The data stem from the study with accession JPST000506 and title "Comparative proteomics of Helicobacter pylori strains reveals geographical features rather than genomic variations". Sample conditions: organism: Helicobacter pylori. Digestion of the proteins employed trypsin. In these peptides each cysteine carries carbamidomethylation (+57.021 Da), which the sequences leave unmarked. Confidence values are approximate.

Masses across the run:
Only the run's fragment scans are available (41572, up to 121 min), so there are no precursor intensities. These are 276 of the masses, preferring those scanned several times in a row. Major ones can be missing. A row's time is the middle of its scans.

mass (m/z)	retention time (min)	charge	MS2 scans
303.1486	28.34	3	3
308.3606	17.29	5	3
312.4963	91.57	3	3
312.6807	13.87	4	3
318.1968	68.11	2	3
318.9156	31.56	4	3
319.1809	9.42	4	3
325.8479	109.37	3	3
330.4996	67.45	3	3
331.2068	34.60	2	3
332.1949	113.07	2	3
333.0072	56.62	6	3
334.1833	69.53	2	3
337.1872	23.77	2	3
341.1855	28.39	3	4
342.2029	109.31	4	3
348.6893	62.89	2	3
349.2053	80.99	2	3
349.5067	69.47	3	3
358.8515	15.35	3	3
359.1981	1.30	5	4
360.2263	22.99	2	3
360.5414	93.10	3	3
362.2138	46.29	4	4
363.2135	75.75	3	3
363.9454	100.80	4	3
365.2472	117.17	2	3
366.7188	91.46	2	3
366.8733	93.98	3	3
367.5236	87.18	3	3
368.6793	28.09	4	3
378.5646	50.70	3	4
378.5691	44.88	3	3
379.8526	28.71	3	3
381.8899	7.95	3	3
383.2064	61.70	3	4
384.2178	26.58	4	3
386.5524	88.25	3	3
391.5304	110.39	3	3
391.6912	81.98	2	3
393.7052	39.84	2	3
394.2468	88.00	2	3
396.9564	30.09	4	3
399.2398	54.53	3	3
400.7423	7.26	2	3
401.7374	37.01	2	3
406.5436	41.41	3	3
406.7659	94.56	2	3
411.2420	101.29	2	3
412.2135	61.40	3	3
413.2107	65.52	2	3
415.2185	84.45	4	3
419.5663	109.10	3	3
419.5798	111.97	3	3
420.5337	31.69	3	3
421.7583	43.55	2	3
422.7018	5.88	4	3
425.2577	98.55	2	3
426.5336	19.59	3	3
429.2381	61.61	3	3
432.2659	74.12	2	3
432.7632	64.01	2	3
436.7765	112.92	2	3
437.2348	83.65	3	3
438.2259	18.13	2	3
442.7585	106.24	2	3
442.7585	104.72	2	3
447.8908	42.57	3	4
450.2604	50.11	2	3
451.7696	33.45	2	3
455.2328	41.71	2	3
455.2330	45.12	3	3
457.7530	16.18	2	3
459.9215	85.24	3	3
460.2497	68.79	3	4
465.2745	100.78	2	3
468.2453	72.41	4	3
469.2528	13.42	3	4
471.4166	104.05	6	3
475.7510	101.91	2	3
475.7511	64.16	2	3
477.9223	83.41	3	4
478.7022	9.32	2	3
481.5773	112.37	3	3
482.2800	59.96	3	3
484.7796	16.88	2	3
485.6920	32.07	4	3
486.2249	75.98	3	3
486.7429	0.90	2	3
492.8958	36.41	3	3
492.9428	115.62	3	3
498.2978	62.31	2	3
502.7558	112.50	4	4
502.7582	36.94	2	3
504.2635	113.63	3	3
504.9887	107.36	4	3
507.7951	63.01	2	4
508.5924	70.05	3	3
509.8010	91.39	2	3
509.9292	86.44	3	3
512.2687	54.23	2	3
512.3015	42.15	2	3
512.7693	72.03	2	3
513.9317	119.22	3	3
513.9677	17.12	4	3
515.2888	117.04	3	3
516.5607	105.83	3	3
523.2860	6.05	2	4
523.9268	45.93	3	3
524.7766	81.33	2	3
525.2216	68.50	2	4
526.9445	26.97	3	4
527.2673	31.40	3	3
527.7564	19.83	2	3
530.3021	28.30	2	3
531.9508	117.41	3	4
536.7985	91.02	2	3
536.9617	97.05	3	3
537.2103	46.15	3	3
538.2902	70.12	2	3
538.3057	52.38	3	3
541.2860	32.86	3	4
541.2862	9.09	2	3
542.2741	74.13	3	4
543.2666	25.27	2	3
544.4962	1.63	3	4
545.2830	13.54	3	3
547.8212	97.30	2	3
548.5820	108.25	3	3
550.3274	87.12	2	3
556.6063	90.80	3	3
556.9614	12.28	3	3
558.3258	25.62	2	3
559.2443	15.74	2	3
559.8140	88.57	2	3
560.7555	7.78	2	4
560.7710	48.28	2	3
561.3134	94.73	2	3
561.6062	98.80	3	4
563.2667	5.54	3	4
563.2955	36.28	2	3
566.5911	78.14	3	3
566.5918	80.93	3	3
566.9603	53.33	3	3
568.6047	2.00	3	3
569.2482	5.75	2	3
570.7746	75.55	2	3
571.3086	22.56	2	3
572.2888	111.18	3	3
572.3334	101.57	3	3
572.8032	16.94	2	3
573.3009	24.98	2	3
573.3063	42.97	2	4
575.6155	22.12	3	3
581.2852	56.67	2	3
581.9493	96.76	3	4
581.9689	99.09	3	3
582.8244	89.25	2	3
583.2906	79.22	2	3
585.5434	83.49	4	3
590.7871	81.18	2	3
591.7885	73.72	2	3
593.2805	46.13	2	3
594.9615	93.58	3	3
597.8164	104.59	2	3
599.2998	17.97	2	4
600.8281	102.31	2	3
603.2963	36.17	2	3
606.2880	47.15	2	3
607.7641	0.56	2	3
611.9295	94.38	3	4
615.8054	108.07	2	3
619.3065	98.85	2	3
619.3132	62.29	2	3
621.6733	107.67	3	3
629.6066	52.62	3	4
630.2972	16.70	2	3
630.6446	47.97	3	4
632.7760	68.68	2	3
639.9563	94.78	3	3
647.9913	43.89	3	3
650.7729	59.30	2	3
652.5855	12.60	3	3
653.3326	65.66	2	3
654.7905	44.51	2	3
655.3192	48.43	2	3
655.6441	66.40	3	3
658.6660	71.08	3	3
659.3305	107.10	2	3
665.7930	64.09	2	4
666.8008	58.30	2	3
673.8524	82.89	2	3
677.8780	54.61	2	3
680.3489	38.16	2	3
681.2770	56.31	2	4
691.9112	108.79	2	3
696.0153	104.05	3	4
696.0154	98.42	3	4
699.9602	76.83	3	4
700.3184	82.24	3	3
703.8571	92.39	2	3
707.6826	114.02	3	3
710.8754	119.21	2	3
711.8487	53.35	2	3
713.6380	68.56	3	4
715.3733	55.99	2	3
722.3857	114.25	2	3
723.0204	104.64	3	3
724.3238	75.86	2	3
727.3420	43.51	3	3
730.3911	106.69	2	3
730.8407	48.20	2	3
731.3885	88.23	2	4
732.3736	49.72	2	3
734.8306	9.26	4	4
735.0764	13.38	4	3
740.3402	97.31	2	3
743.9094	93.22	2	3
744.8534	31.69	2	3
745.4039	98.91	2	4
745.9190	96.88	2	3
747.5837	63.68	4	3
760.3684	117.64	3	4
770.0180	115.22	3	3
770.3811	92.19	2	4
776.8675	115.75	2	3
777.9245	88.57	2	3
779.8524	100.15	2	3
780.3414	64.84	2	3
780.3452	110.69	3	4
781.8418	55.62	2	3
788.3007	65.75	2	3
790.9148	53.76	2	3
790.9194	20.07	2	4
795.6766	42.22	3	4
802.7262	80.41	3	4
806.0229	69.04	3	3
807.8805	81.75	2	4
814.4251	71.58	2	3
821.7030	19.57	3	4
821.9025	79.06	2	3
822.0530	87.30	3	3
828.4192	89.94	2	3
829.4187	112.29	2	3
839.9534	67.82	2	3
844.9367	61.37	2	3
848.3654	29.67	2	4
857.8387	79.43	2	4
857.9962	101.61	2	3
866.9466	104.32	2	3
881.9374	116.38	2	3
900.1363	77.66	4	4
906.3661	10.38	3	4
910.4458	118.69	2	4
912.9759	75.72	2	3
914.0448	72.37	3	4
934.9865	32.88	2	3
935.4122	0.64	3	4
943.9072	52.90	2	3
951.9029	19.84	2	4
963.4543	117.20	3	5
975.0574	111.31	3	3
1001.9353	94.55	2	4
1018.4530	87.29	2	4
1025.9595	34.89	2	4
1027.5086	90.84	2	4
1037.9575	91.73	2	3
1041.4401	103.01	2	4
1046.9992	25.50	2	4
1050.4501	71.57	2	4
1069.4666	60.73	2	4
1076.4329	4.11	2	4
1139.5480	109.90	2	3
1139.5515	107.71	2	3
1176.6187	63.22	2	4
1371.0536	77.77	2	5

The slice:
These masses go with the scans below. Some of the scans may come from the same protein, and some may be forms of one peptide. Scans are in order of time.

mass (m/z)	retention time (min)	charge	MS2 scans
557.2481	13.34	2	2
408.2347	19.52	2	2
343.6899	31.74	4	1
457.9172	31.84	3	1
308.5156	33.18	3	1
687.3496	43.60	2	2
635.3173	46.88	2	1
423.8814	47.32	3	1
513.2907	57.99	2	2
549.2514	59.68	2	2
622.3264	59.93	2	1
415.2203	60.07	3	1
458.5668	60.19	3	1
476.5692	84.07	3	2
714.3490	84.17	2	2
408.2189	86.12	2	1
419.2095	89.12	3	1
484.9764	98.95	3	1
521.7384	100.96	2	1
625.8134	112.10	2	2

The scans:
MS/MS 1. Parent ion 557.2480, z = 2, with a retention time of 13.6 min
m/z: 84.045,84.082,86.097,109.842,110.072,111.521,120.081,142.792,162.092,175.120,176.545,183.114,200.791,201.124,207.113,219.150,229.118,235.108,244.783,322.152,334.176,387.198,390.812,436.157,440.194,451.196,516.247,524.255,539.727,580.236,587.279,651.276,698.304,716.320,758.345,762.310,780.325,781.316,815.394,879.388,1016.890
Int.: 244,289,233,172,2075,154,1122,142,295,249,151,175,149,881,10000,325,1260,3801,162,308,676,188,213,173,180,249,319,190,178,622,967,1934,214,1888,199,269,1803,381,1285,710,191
Identified fragments: 84.045 -> imm(E-H2O), 120.081 -> imm(F), 175.120 -> y1, 201.124 -> int. VE-CO, 207.113 -> a2, 229.118 -> int. VE, 235.108 -> b2, 322.152 -> y2, 334.176 -> b3, 387.198 -> y3-CH4SO, 440.194 -> y7++, 451.196 -> y3, 516.247 -> b5-H2O, 580.236 -> y4, 587.279 -> y5-CH4SO, 651.276 -> y5, 716.320 -> y6-CH4SO, 762.310 -> y6-H2O, 780.325 -> y6, 815.394 -> y7-CH4SO, 879.388 -> y7
Matches: {"SFVEAEEM(+15.99)R": "99%"}
Protein: Ribonuclease Y (rny, Q9ZL83)

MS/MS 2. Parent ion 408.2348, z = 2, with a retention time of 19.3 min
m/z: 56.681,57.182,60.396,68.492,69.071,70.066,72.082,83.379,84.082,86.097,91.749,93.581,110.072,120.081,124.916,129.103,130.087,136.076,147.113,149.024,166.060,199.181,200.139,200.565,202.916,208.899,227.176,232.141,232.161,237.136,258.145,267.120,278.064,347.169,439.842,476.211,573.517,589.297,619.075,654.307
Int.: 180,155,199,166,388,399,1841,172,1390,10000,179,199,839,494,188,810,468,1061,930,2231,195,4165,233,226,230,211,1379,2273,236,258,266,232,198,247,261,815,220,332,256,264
Identified fragments: 86.097 -> imm(L/I), 199.181 -> a2, 227.176 -> b2, 232.141 -> y2, 347.169 -> y3, 476.211 -> y4, 589.297 -> y5
Matches: {"ILIEDGR": "90%"}
Protein: Ribonuclease Y (rny, Q9ZL83)

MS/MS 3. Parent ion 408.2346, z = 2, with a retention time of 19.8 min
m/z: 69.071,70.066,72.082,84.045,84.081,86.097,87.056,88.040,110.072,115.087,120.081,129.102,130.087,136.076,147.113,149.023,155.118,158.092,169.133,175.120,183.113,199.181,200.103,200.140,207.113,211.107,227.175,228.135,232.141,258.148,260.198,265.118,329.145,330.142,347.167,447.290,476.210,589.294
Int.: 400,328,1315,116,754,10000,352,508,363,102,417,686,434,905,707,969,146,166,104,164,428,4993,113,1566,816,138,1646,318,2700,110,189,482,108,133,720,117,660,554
The same precursor as scan 2. The peaks in common include scan 2's b2, y2, y3, y4 and y5.
Identified fragments: 84.045 -> imm(E-H2O), 86.097 -> imm(L/I), 88.040 -> imm(D), 158.092 -> y1-NH3, 175.120 -> y1, 199.181 -> a2, 227.175 -> b2, 232.141 -> y2, 330.142 -> y3-NH3, 347.167 -> y3, 476.210 -> y4, 589.294 -> y5
Matches: {"ILIEDGR": "99%"}
Protein: Ribonuclease Y (rny, Q9ZL83)

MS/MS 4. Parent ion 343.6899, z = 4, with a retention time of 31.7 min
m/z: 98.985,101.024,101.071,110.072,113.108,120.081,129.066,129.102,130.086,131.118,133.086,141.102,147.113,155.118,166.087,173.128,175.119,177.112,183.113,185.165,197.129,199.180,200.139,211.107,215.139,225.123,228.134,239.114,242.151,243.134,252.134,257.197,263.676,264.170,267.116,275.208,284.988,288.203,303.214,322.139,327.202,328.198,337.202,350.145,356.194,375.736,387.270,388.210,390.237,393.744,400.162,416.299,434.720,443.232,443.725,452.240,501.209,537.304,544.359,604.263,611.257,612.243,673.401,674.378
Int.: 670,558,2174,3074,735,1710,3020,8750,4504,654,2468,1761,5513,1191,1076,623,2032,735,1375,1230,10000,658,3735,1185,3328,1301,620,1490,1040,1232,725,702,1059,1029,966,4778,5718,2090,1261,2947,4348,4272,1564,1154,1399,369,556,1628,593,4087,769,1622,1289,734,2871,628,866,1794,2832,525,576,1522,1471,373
Identified fragments: 101.071 -> imm(Q), 110.072 -> imm(H), 120.081 -> imm(F), 129.102 -> y1-H2O, 130.086 -> y1-NH3, 147.113 -> y1, 200.139 -> a2, 211.107 -> b2-NH3, 228.134 -> b2, 257.197 -> y2-H2O, 275.208 -> y2, 328.198 -> a3, 356.194 -> b3, 388.210 -> y6++, 390.237 -> y3, 400.162 -> int. HFD, 443.232 -> y7-H2O++, 443.725 -> y7-NH3++, 452.240 -> y7++, 501.209 -> int. THFD, 537.304 -> y4
Matches: {"NLQLQTHFDKK": "99%"}
Protein: Ribonuclease Y (rny, Q9ZL83)

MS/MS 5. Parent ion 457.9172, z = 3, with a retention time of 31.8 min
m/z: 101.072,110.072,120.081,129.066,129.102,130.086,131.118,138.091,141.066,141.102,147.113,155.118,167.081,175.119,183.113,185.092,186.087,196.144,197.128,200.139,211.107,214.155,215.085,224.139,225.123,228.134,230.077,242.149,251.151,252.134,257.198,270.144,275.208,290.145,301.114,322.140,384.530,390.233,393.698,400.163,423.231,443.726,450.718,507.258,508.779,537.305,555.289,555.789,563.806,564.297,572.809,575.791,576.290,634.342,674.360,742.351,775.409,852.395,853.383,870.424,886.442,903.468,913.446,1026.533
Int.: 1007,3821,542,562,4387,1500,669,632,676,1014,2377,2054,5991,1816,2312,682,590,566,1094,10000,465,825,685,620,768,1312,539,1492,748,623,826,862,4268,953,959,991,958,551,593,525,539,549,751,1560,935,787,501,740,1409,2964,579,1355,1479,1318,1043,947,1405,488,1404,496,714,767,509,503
The same neutral mass as scan 4, in a different charge state and at about the same time. Shared peaks include that scan's b2, y1, y2, y3 and y4.
Identified fragments: 101.072 -> imm(Q), 110.072 -> imm(H), 120.081 -> imm(F), 129.102 -> y1-H2O, 130.086 -> y1-NH3, 147.113 -> y1, 200.139 -> a2, 211.107 -> b2-NH3, 214.155 -> int. LQ-CO, 228.134 -> b2, 242.149 -> int. LQ, 257.198 -> y2-H2O, 275.208 -> y2, 390.233 -> y3, 400.163 -> int. HFD, 443.726 -> y7-NH3++, 508.779 -> y8++, 537.305 -> y4, 563.806 -> y9-H2O++, 564.297 -> y9-NH3++, 572.809 -> y9++, 674.360 -> y5, 775.409 -> y6, 886.442 -> y7-NH3, 903.468 -> y7
Matches: {"NLQLQTHFDKK": "99%"}
Protein: Ribonuclease Y (rny, Q9ZL83)

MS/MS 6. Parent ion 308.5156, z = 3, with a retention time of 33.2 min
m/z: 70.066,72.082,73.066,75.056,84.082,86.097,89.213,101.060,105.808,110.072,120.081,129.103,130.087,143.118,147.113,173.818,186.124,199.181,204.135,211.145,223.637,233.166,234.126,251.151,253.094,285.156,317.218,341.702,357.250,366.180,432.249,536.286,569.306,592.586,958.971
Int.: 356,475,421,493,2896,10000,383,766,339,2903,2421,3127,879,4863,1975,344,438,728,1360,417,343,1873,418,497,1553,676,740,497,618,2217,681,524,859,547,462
Identified fragments: 84.082 -> imm(K-NH3), 86.097 -> imm(L/I), 110.072 -> imm(H), 129.103 -> y1-H2O, 130.087 -> y1-NH3, 147.113 -> y1, 186.124 -> y2-H2O, 204.135 -> y2, 251.151 -> int. LH, 253.094 -> int. HD, 285.156 -> y5++, 317.218 -> y3, 341.702 -> y6++, 366.180 -> int. LHD, 432.249 -> y4, 569.306 -> y5
Matches: {"AGILHDIGK": "99%"}
Protein: Ribonuclease Y (rny, Q9ZL83)

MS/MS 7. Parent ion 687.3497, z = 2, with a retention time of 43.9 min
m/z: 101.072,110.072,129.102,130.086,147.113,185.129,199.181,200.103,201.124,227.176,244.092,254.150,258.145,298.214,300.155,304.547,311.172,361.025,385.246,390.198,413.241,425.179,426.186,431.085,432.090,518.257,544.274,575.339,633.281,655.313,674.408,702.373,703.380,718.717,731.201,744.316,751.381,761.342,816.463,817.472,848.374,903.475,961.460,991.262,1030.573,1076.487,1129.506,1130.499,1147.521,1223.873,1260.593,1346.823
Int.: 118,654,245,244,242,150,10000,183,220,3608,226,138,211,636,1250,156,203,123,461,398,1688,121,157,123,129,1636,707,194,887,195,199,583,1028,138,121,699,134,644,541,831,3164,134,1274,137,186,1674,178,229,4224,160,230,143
Identified fragments: 101.072 -> imm(Q), 129.102 -> y1-H2O, 130.086 -> y1-NH3, 147.113 -> y1, 185.129 -> int. IA, 199.181 -> a2, 201.124 -> int. LS, 227.176 -> b2, 244.092 -> int. QD, 258.145 -> y2-H2O, 298.214 -> b3, 300.155 -> int. IAD, 385.246 -> a4, 390.198 -> y3, 413.241 -> b4, 518.257 -> y5, 633.281 -> y6, 744.316 -> y7-NH3, 761.342 -> y7, 848.374 -> y8, 961.460 -> y9, 1076.487 -> y10, 1129.506 -> y11-H2O, 1130.499 -> y11-NH3, 1147.521 -> y11
Matches: {"IIADLSQDGANEK": "99%"}
Protein: FAD-binding oxidoreductase (HG562_04740, A0AAE7PF12)

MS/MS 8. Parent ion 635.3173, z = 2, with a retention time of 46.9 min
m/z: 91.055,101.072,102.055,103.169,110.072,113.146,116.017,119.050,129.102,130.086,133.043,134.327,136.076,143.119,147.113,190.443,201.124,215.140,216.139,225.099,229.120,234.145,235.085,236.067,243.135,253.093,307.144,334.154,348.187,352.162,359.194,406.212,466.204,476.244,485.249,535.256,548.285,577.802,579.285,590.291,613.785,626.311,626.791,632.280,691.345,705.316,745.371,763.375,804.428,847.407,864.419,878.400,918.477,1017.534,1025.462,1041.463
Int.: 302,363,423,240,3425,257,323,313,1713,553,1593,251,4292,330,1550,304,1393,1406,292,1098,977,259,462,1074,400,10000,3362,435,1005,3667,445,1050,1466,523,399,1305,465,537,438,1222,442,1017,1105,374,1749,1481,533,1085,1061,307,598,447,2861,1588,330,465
Identified fragments: 102.055 -> imm(E), 110.072 -> imm(H), 129.102 -> y1-H2O, 130.086 -> y1-NH3, 133.043 -> imm(C(cam)), 147.113 -> y1, 201.124 -> int. VE-CO, 225.099 -> a2, 229.120 -> int. VE, 235.085 -> b2-H2O, 253.093 -> b2, 307.144 -> y2, 334.154 -> b3-H2O, 352.162 -> b3, 406.212 -> y3, 466.204 -> b4, 535.256 -> y4, 577.802 -> y10++, 579.285 -> b5, 626.311 -> p-H2O++, 691.345 -> y6, 804.428 -> y7, 864.419 -> b8, 918.477 -> y8, 1017.534 -> y9
Matches: {"DHVNLGVEVCK": "99%"}
Protein: Ribonuclease Y (rny, Q9ZL83)

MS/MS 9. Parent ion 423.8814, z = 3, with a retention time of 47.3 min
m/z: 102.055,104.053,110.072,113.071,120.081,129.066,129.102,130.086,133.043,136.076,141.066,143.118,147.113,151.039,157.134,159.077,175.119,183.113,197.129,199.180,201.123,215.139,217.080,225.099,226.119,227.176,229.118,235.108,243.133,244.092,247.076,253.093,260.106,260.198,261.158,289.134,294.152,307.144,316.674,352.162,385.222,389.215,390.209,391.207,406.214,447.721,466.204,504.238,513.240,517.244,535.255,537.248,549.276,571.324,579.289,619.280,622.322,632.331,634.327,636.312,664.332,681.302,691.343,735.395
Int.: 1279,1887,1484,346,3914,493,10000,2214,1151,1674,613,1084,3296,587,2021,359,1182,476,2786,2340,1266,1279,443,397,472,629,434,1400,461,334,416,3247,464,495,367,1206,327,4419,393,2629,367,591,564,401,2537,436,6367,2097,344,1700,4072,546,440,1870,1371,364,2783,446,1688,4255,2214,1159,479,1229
Same neutral mass as scan 8, at another charge and at about the same time. The peaks in common include that scan's b3, b4, b5, y1, y2, y3, y4 and y6.
Identified fragments: 102.055 -> imm(E), 110.072 -> imm(H), 129.102 -> y1-H2O, 130.086 -> y1-NH3, 133.043 -> imm(C(cam)), 147.113 -> y1, 201.123 -> int. VE-CO, 225.099 -> a2, 229.118 -> int. VE, 253.093 -> b2, 260.106 -> int. VC, 289.134 -> y2-H2O, 307.144 -> y2, 352.162 -> b3, 406.214 -> y3, 466.204 -> b4, 517.244 -> y4-H2O, 535.255 -> y4, 579.289 -> b5, 619.280 -> b6-NH3, 634.327 -> y5, 636.312 -> b6, 691.343 -> y6
Matches: {"DHVNLGVEVCK": "99%"}
Protein: Ribonuclease Y (rny, Q9ZL83)

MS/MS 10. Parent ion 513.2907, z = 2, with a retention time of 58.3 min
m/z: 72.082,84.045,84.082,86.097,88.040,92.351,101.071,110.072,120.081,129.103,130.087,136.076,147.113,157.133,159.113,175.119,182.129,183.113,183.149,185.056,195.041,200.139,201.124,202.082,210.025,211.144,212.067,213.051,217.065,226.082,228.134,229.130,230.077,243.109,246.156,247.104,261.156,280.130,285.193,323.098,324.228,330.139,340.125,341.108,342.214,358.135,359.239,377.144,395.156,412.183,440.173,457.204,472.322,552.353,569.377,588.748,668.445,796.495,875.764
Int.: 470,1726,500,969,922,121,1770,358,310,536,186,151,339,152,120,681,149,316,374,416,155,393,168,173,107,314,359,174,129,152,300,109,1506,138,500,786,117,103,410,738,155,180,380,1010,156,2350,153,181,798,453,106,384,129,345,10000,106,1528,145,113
Identified fragments: 72.082 -> imm(V), 84.045 -> imm(Q-NH3), 86.097 -> imm(L/I), 88.040 -> a1, 101.071 -> imm(Q), 175.119 -> y1, 183.149 -> int. PI-CO, 200.139 -> int. QV-CO, 202.082 -> a2, 211.144 -> int. PI, 212.067 -> b2-H2O, 213.051 -> b2-NH3, 228.134 -> int. QV, 229.130 -> y2-NH3, 230.077 -> b2, 243.109 -> int. NQ, 246.156 -> y2, 285.193 -> y5++, 324.228 -> int. PII, 330.139 -> a3, 340.125 -> b3-H2O, 341.108 -> b3-NH3, 342.214 -> y3-NH3, 358.135 -> b3, 359.239 -> y3, 440.173 -> b4-NH3, 457.204 -> b4, 472.322 -> y4, 552.353 -> y5-NH3, 569.377 -> y5, 668.445 -> y6
Matches: {"DNQVPIIAR": "99%"}
Protein: Ribonuclease Y (rny, Q9ZL83)

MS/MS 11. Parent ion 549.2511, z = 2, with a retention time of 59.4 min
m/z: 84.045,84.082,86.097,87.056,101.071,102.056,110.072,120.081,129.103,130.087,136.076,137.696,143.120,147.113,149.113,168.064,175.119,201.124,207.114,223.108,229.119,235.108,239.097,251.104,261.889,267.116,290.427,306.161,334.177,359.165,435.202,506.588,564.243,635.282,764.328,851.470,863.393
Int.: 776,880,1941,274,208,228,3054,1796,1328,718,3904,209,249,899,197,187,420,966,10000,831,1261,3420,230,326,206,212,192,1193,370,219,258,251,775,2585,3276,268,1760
Relative to scan 1, this peptide measures about 15.99 Da lighter. Recurring here: scan 1's b2, b3 and y1. Moved by the same mass: that scan's y2 to 306.161, y3 to 435.202, y4 to 564.243, y5 to 635.282, y6 to 764.328.
Identified fragments: 84.045 -> imm(E-H2O), 102.056 -> imm(E), 120.081 -> imm(F), 175.119 -> y1, 201.124 -> int. VE-CO, 207.114 -> a2, 229.119 -> int. VE, 235.108 -> b2, 306.161 -> y2, 334.177 -> b3, 435.202 -> y3, 564.243 -> y4, 635.282 -> y5, 764.328 -> y6, 863.393 -> y7
Matches: {"SFVEAEEMR": "99%"}
Protein: Ribonuclease Y (rny, Q9ZL83)

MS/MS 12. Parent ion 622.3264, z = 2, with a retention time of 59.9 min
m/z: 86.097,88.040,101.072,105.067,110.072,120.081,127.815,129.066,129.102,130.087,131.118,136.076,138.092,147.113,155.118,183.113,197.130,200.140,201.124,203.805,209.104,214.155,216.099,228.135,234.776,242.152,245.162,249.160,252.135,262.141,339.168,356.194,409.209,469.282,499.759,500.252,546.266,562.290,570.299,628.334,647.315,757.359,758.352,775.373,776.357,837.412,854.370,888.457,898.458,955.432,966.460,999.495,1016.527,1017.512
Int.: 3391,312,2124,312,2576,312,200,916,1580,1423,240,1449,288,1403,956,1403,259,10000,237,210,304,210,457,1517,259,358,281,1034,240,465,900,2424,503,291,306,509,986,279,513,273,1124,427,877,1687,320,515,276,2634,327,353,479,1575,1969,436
Relative to scan 5, this peptide measures about 128.09 Da lighter. The peaks in common include scan 5's b2 and y1. Shifted by that mass: scan 5's y3 to 262.141 (y2 here), y4 to 409.209 (y3 here), y5 to 546.266 (y4 here), y6 to 647.315 (y5 here), y7 to 775.373 (y6 here).
Identified fragments: 86.097 -> imm(L/I), 88.040 -> imm(D), 101.072 -> imm(Q), 110.072 -> imm(H), 120.081 -> imm(F), 129.102 -> y1-H2O, 130.087 -> y1-NH3, 147.113 -> y1, 200.140 -> a2, 214.155 -> int. LQ-CO, 228.135 -> b2, 242.152 -> int. LQ, 262.141 -> y2, 339.168 -> b3-NH3, 356.194 -> b3, 409.209 -> y3, 469.282 -> b4, 499.759 -> y8-H2O++, 500.252 -> y8-NH3++, 546.266 -> y4, 647.315 -> y5, 757.359 -> y6-H2O, 758.352 -> y6-NH3, 775.373 -> y6, 888.457 -> y7, 999.495 -> y8-NH3, 1016.527 -> y8
Matches: {"NLQLQTHFDK": "99%"}
Protein: Ribonuclease Y (rny, Q9ZL83)

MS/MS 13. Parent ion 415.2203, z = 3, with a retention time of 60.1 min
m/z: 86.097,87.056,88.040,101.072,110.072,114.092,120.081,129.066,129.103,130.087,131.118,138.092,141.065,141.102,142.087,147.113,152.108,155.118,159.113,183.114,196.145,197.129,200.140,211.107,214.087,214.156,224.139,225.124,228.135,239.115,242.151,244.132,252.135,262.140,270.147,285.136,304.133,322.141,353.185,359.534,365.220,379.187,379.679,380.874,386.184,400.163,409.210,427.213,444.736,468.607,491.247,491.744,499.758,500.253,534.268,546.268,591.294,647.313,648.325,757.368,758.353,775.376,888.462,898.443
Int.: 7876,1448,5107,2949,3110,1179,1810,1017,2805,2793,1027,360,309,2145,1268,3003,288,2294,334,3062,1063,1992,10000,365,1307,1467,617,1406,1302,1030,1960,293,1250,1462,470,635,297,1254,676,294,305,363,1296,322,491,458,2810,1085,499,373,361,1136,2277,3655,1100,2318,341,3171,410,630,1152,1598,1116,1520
The same neutral mass as scan 12, at another charge and at about the same time. Recurring here: that scan's b2, y1, y2, y3, y4, y5, y6 and y7.
Identified fragments: 86.097 -> imm(L/I), 87.056 -> a1, 88.040 -> imm(D), 101.072 -> imm(Q), 110.072 -> imm(H), 120.081 -> imm(F), 129.103 -> y1-H2O, 130.087 -> y1-NH3, 147.113 -> y1, 200.140 -> a2, 211.107 -> b2-NH3, 214.156 -> int. LQ-CO, 228.135 -> b2, 239.115 -> int. TH, 242.151 -> int. LQ, 244.132 -> y2-H2O, 262.140 -> y2, 285.136 -> int. HF, 379.187 -> y6-H2O++, 379.679 -> y6-NH3++, 386.184 -> int. THF, 400.163 -> int. HFD, 409.210 -> y3, 444.736 -> y7++, 499.758 -> y8-H2O++, 500.253 -> y8-NH3++, 546.268 -> y4, 647.313 -> y5, 757.368 -> y6-H2O, 758.353 -> y6-NH3, 775.376 -> y6, 888.462 -> y7
Matches: {"NLQLQTHFDK": "99%"}
Protein: Ribonuclease Y (rny, Q9ZL83)

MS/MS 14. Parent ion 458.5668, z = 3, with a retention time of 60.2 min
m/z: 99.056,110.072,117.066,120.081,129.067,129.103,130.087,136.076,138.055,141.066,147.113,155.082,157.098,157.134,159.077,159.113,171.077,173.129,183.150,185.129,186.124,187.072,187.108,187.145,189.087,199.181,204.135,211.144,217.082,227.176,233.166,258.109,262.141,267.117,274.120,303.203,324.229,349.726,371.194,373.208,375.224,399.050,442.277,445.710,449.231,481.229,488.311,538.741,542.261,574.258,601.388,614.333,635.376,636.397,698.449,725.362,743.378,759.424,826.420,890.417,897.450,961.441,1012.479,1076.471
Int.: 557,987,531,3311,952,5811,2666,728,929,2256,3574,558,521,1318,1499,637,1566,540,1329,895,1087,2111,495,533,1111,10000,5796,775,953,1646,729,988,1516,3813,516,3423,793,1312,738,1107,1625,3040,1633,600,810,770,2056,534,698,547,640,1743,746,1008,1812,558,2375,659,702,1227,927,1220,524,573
Same neutral mass as scan 7, in a different charge state, but 16 min later. The peaks in common include scan 7's b2, y1, y9 and y10.
Identified fragments: 129.103 -> y1-H2O, 130.087 -> y1-NH3, 147.113 -> y1, 199.181 -> a2, 227.176 -> b2, 481.229 -> y9++, 538.741 -> y10++, 574.258 -> y11++, 961.441 -> y9, 1076.471 -> y10
Matches: {"IIADLSQDGANEK": "75%", "something unlisted": "25%"}
Protein: FAD-binding oxidoreductase (HG562_04740, A0AAE7PF12), if the peptide is right

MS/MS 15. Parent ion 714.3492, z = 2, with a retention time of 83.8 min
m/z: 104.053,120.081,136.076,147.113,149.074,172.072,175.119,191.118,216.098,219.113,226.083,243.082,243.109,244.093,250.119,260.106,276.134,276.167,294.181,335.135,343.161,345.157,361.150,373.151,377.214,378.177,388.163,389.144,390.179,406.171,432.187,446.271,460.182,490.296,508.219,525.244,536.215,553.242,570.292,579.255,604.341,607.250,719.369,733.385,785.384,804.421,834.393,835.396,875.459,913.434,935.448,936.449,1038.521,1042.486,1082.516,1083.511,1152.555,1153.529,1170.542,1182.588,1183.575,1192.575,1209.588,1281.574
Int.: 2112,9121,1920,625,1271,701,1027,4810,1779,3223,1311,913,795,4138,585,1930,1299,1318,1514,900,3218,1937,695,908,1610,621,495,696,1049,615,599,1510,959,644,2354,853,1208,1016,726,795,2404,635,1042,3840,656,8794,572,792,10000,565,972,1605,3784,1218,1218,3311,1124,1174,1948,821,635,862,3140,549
Identified fragments: 120.081 -> imm(F), 136.076 -> imm(Y), 172.072 -> int. GN, 175.119 -> y1, 191.118 -> a2, 216.098 -> int. EN-CO, 219.113 -> b2, 226.083 -> int. EN-H2O, 243.109 -> int. AGN, 244.093 -> int. EN, 276.134 -> b3, 276.167 -> y2, 335.135 -> int. GNY, 373.151 -> b4-NH3, 377.214 -> y3, 390.179 -> b4, 406.171 -> int. AGNY, 490.296 -> y4, 525.244 -> a5, 536.215 -> b5-NH3, 553.242 -> b5, 604.341 -> y5, 607.250 -> b6-NH3, 733.385 -> y6, 804.421 -> y7, 875.459 -> y8, 1038.521 -> y9, 1209.588 -> y11
Matches: {"FAGNYAAENLTTR": "99%"}
Protein: a variant or close relative of Ribonuclease Y (rny, Q9ZL83)
Another precursor seems to contribute: MQQEQNTFEFK (2+, m/z 715.32): 147.113 -> y1, 260.106 -> b2, 294.181 -> y2, 388.163 -> b3, 570.292 -> y4, 785.384 -> y6, 1042.486 -> y8, 1170.542 -> y9

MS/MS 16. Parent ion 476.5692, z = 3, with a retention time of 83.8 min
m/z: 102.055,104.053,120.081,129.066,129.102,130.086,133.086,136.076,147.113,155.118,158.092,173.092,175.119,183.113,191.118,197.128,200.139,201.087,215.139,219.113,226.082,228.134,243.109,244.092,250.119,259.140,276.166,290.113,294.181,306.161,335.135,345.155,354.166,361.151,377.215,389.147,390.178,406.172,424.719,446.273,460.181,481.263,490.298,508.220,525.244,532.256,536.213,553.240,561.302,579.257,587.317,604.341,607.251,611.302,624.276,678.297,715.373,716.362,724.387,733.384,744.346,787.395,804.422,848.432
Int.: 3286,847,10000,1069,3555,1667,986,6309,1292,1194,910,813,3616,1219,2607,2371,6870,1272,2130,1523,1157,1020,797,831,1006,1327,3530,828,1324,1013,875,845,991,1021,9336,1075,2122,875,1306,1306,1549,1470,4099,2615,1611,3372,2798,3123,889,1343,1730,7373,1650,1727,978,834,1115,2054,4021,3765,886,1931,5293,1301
The same neutral mass as scan 15, in a different charge state and at about the same time. The peaks in common include scan 15's b5, y1, y2, y3, y4, y5, y6 and y7.
Identified fragments: 102.055 -> imm(E), 120.081 -> imm(F), 129.066 -> int. AG, 136.076 -> imm(Y), 158.092 -> y1-NH3, 173.092 -> int. AE-CO, 175.119 -> y1, 191.118 -> a2, 197.128 -> int. LT-H2O, 200.139 -> int. NL-CO, 201.087 -> int. AE, 215.139 -> int. LT, 219.113 -> b2, 226.082 -> int. EN-H2O, 228.134 -> int. NL, 243.109 -> int. AGN, 244.092 -> int. EN, 259.140 -> y2-NH3, 276.166 -> y2, 335.135 -> int. GNY, 377.215 -> y3, 390.178 -> b4, 406.172 -> int. AGNY, 490.298 -> y4, 525.244 -> a5, 536.213 -> b5-NH3, 553.240 -> b5, 587.317 -> y5-NH3, 604.341 -> y5, 607.251 -> b6-NH3, 624.276 -> b6, 715.373 -> y6-H2O, 716.362 -> y6-NH3, 733.384 -> y6, 787.395 -> y7-NH3, 804.422 -> y7
Matches: {"FAGNYAAENLTTR": "99%"}
Protein: a variant or close relative of Ribonuclease Y (rny, Q9ZL83)

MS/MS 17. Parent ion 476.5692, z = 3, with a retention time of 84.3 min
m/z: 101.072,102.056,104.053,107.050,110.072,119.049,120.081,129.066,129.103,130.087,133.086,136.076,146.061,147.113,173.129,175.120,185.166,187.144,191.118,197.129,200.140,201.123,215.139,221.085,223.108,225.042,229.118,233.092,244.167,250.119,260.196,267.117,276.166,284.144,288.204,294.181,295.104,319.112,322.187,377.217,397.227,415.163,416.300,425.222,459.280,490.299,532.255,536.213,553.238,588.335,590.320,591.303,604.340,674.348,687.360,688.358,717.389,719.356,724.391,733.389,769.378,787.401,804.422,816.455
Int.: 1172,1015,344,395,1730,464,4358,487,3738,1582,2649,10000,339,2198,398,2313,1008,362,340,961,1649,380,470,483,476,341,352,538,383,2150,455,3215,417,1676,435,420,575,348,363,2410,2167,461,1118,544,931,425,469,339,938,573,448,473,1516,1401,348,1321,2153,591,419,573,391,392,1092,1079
Same precursor as scan 16. Shared peaks include that scan's b5, y1, y2, y3, y4, y5, y6 and y7.
Identified fragments: 102.056 -> imm(E), 120.081 -> imm(F), 136.076 -> imm(Y), 175.120 -> y1, 191.118 -> a2, 276.166 -> y2, 377.217 -> y3, 490.299 -> y4, 536.213 -> b5-NH3, 553.238 -> b5, 604.340 -> y5, 733.389 -> y6, 787.401 -> y7-NH3, 804.422 -> y7
Matches: {"FAGNYAAENLTTR": "99%"}
Protein: a variant or close relative of Ribonuclease Y (rny, Q9ZL83)

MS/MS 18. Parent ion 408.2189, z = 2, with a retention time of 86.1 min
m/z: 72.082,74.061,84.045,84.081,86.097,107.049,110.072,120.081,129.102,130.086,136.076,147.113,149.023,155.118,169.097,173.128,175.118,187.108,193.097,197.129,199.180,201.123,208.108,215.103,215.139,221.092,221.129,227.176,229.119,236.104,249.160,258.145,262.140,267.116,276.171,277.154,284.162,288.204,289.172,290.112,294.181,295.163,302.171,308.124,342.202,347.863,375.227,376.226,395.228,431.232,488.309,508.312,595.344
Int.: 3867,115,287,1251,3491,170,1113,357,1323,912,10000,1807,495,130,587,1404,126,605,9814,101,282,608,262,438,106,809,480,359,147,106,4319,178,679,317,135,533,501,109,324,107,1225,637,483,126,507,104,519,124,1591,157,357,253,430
Identified fragments: 74.061 -> imm(T), 84.081 -> imm(K-NH3), 86.097 -> imm(L/I), 120.081 -> imm(F), 129.102 -> y1-H2O, 130.086 -> y1-NH3, 136.076 -> imm(Y), 147.113 -> y1, 173.128 -> int. SI-CO, 193.097 -> a2, 197.129 -> int. IT-H2O, 201.123 -> int. SI, 215.139 -> int. IT, 221.092 -> b2, 276.171 -> y2-H2O, 277.154 -> y2-NH3, 284.162 -> int. SIT-H2O, 289.172 -> y5-H2O++, 290.112 -> b3-H2O, 294.181 -> y2, 302.171 -> int. SIT, 308.124 -> b3, 395.228 -> y3, 508.312 -> y4, 595.344 -> y5
Matches: {"GYSITFK": "99%"}
Protein: FAD-binding oxidoreductase (HG562_04740, A0AAE7PF12)

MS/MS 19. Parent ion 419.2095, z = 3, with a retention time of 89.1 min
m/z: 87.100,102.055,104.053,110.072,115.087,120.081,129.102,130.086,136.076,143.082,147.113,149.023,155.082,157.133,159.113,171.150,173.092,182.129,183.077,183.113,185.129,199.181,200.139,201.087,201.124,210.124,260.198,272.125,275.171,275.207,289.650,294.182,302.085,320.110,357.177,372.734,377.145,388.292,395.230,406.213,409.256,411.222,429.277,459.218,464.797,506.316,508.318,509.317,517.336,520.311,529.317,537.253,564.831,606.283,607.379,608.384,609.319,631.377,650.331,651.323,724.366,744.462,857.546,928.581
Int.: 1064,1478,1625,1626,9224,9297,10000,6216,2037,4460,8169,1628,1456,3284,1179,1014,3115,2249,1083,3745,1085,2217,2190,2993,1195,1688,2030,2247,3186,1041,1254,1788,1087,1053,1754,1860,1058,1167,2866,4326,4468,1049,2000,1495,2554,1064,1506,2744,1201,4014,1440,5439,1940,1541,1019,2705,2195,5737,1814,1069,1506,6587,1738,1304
Identified fragments: 104.053 -> imm(M), 120.081 -> imm(F), 129.102 -> y1-H2O, 130.086 -> y1-NH3, 147.113 -> y1, 200.139 -> y2-H2O, 201.124 -> y2-NH3, 275.171 -> y3, 320.110 -> int. MMG, 377.145 -> int. NDF, 406.213 -> y4, 459.218 -> b4, 537.253 -> y5, 606.283 -> b5, 650.331 -> y6
Matches: {"TKNDFLMMGAK": "99%"}
Protein: FAD-binding oxidoreductase (HG562_04740, A0AAE7PF12)

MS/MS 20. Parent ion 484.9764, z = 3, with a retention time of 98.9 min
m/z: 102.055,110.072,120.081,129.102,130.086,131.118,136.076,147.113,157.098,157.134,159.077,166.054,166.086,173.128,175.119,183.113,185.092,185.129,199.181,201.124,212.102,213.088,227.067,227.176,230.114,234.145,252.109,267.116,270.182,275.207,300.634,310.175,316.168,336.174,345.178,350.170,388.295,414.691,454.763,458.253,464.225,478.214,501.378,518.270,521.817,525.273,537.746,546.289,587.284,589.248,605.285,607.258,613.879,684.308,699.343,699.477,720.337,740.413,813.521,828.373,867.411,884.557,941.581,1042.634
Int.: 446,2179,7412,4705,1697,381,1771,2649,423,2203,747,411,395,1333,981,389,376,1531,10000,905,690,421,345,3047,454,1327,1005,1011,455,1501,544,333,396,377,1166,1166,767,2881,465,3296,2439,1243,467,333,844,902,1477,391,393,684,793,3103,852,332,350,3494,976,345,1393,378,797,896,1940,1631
Identified fragments: 129.102 -> y1-H2O, 130.086 -> y1-NH3, 147.113 -> y1, 199.181 -> a2, 212.102 -> int. ATG-H2O, 227.176 -> b2, 230.114 -> int. ATG, 275.207 -> y2, 388.295 -> y3, 501.378 -> y4, 521.817 -> y10++, 613.879 -> y12++, 699.477 -> y6, 813.521 -> y7, 884.557 -> y8, 941.581 -> y9, 1042.634 -> y10
Matches: {"IILATGANPTLIKK": "99%"}
Protein: FAD-binding oxidoreductase (HG562_04740, A0AAE7PF12)
Another precursor seems to contribute: HNPHNVEVM(+15.99)FLEDESK (4+, m/z 485.98): 234.145 -> y2, 252.109 -> b2, 478.214 -> y4, 607.258 -> y5, 828.373 -> b7, 867.411 -> y7

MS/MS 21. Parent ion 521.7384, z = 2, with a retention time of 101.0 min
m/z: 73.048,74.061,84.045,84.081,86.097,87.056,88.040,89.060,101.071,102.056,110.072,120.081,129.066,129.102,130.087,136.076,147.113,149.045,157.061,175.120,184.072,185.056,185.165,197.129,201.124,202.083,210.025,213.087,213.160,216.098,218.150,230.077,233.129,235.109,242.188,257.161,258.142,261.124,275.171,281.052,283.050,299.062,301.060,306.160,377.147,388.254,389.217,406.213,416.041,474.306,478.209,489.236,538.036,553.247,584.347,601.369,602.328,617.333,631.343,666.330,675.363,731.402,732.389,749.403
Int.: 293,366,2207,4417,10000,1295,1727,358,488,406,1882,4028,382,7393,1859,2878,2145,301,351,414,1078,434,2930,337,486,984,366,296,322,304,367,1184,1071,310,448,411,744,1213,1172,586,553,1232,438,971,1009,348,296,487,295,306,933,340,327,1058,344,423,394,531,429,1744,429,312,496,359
Relative to scan 19, the neutral mass is about 213.14 Da lighter. Recurring here: scan 19's y1, y3 and y4.
Identified fragments: 84.081 -> imm(K-NH3), 86.097 -> imm(L/I), 87.056 -> a1, 88.040 -> imm(D), 120.081 -> imm(F), 129.102 -> y1-H2O, 130.087 -> y1-NH3, 147.113 -> y1, 201.124 -> y2-NH3, 202.083 -> a2, 218.150 -> y2, 230.077 -> b2, 257.161 -> y3-H2O, 258.142 -> y3-NH3, 275.171 -> y3, 377.147 -> b3, 406.213 -> y4, 553.247 -> y5, 666.330 -> y6, 749.403 -> y7-CH4SO
Matches: {"NDFLM(+15.99)MGAK": "95%"}
Protein: FAD-binding oxidoreductase (HG562_04740, A0AAE7PF12)

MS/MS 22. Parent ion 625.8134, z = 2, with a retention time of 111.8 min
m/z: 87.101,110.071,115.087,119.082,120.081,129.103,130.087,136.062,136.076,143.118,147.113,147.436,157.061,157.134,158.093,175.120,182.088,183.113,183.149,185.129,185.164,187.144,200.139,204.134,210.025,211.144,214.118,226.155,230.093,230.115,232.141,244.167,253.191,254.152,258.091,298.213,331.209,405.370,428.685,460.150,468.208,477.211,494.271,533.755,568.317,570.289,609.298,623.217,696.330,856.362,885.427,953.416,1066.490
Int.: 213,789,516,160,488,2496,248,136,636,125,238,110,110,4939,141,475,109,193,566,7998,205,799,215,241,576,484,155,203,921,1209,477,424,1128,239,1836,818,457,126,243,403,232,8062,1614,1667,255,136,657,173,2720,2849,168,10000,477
Identified fragments: 136.076 -> imm(Y), 157.134 -> a2, 158.093 -> y1-NH3, 175.120 -> y1, 183.149 -> int. LP-CO, 185.129 -> b2, 211.144 -> int. LP, 232.141 -> y2, 258.091 -> int. PC, 298.213 -> b3, 331.209 -> y3, 428.685 -> y7++, 460.150 -> int. PCSD, 468.208 -> y8-H2O++, 477.211 -> y8++, 494.271 -> y4, 533.755 -> y9++, 609.298 -> y5, 623.217 -> int. PCSDY, 696.330 -> y6, 856.362 -> y7, 953.416 -> y8, 1066.490 -> y9
Matches: {"IALPCSDYVGR": "99%"}
Protein: Ribonuclease Y (rny, Q9ZL83)

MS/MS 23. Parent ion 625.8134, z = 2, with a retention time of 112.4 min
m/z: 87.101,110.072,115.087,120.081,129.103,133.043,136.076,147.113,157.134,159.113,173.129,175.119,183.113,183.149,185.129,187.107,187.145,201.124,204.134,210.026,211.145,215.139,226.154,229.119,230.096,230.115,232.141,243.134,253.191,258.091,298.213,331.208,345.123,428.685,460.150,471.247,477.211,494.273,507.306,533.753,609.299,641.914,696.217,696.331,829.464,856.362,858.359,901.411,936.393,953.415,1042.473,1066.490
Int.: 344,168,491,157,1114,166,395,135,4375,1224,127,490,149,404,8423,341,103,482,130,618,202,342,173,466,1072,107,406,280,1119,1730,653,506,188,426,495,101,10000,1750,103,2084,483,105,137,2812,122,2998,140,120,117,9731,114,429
The same precursor as scan 22. The peaks in common include that scan's y5, y6, y7, y7++, y8, y8++, y9 and y9++.
Identified fragments: 133.043 -> imm(C(cam)), 136.076 -> imm(Y), 157.134 -> a2, 175.119 -> y1, 183.149 -> int. LP-CO, 185.129 -> b2, 211.145 -> int. LP, 230.096 -> int. PC-CO, 232.141 -> y2, 258.091 -> int. PC, 298.213 -> b3, 331.208 -> y3, 345.123 -> int. PCS, 428.685 -> y7++, 460.150 -> int. PCSD, 477.211 -> y8++, 494.273 -> y4, 533.753 -> y9++, 609.299 -> y5, 696.331 -> y6, 856.362 -> y7, 936.393 -> y8-NH3, 953.415 -> y8, 1066.490 -> y9
Matches: {"IALPCSDYVGR": "99%"}
Protein: Ribonuclease Y (rny, Q9ZL83)

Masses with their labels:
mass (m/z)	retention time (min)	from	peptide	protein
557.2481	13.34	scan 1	SFVEAEEM(+15.99)R	rny
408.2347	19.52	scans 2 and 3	ILIEDGR	rny
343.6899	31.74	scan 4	NLQLQTHFDKK	rny
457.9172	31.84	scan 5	NLQLQTHFDKK	rny
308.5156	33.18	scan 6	AGILHDIGK	rny
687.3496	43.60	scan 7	IIADLSQDGANEK	FAD-binding oxidoreductase (A0AAE7PF12)
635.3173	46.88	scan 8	DHVNLGVEVCK	rny
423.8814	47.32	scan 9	DHVNLGVEVCK	rny
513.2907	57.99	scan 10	DNQVPIIAR	rny
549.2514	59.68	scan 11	SFVEAEEMR	rny
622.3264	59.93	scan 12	NLQLQTHFDK	rny
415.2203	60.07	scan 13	NLQLQTHFDK	rny
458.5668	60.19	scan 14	IIADLSQDGANEK (uncertain)	FAD-binding oxidoreductase (A0AAE7PF12), if the peptide is right
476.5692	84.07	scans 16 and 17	FAGNYAAENLTTR	a variant or close relative of rny
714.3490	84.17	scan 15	FAGNYAAENLTTR	a variant or close relative of rny
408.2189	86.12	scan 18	GYSITFK	FAD-binding oxidoreductase (A0AAE7PF12)
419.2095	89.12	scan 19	TKNDFLMMGAK	FAD-binding oxidoreductase (A0AAE7PF12)
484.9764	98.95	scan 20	IILATGANPTLIKK	FAD-binding oxidoreductase (A0AAE7PF12)
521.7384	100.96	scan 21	NDFLM(+15.99)MGAK	FAD-binding oxidoreductase (A0AAE7PF12)
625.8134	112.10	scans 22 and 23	IALPCSDYVGR	rny

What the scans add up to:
- Scans 1, 2, 3, 4, 5, 6, 8, 9, 10, 11, 12, 13, 15, 16, 17, 22 and 23: 9 peptides of Ribonuclease Y (rny, Q9ZL83) or of its close relatives.
- Scans 7, 18, 19, 20 and 21: 5 peptides of FAD-binding oxidoreductase (HG562_04740, A0AAE7PF12). These scans cover residues 242-273 and 385-397 of its 410 residues. Scan 14 may belong here too.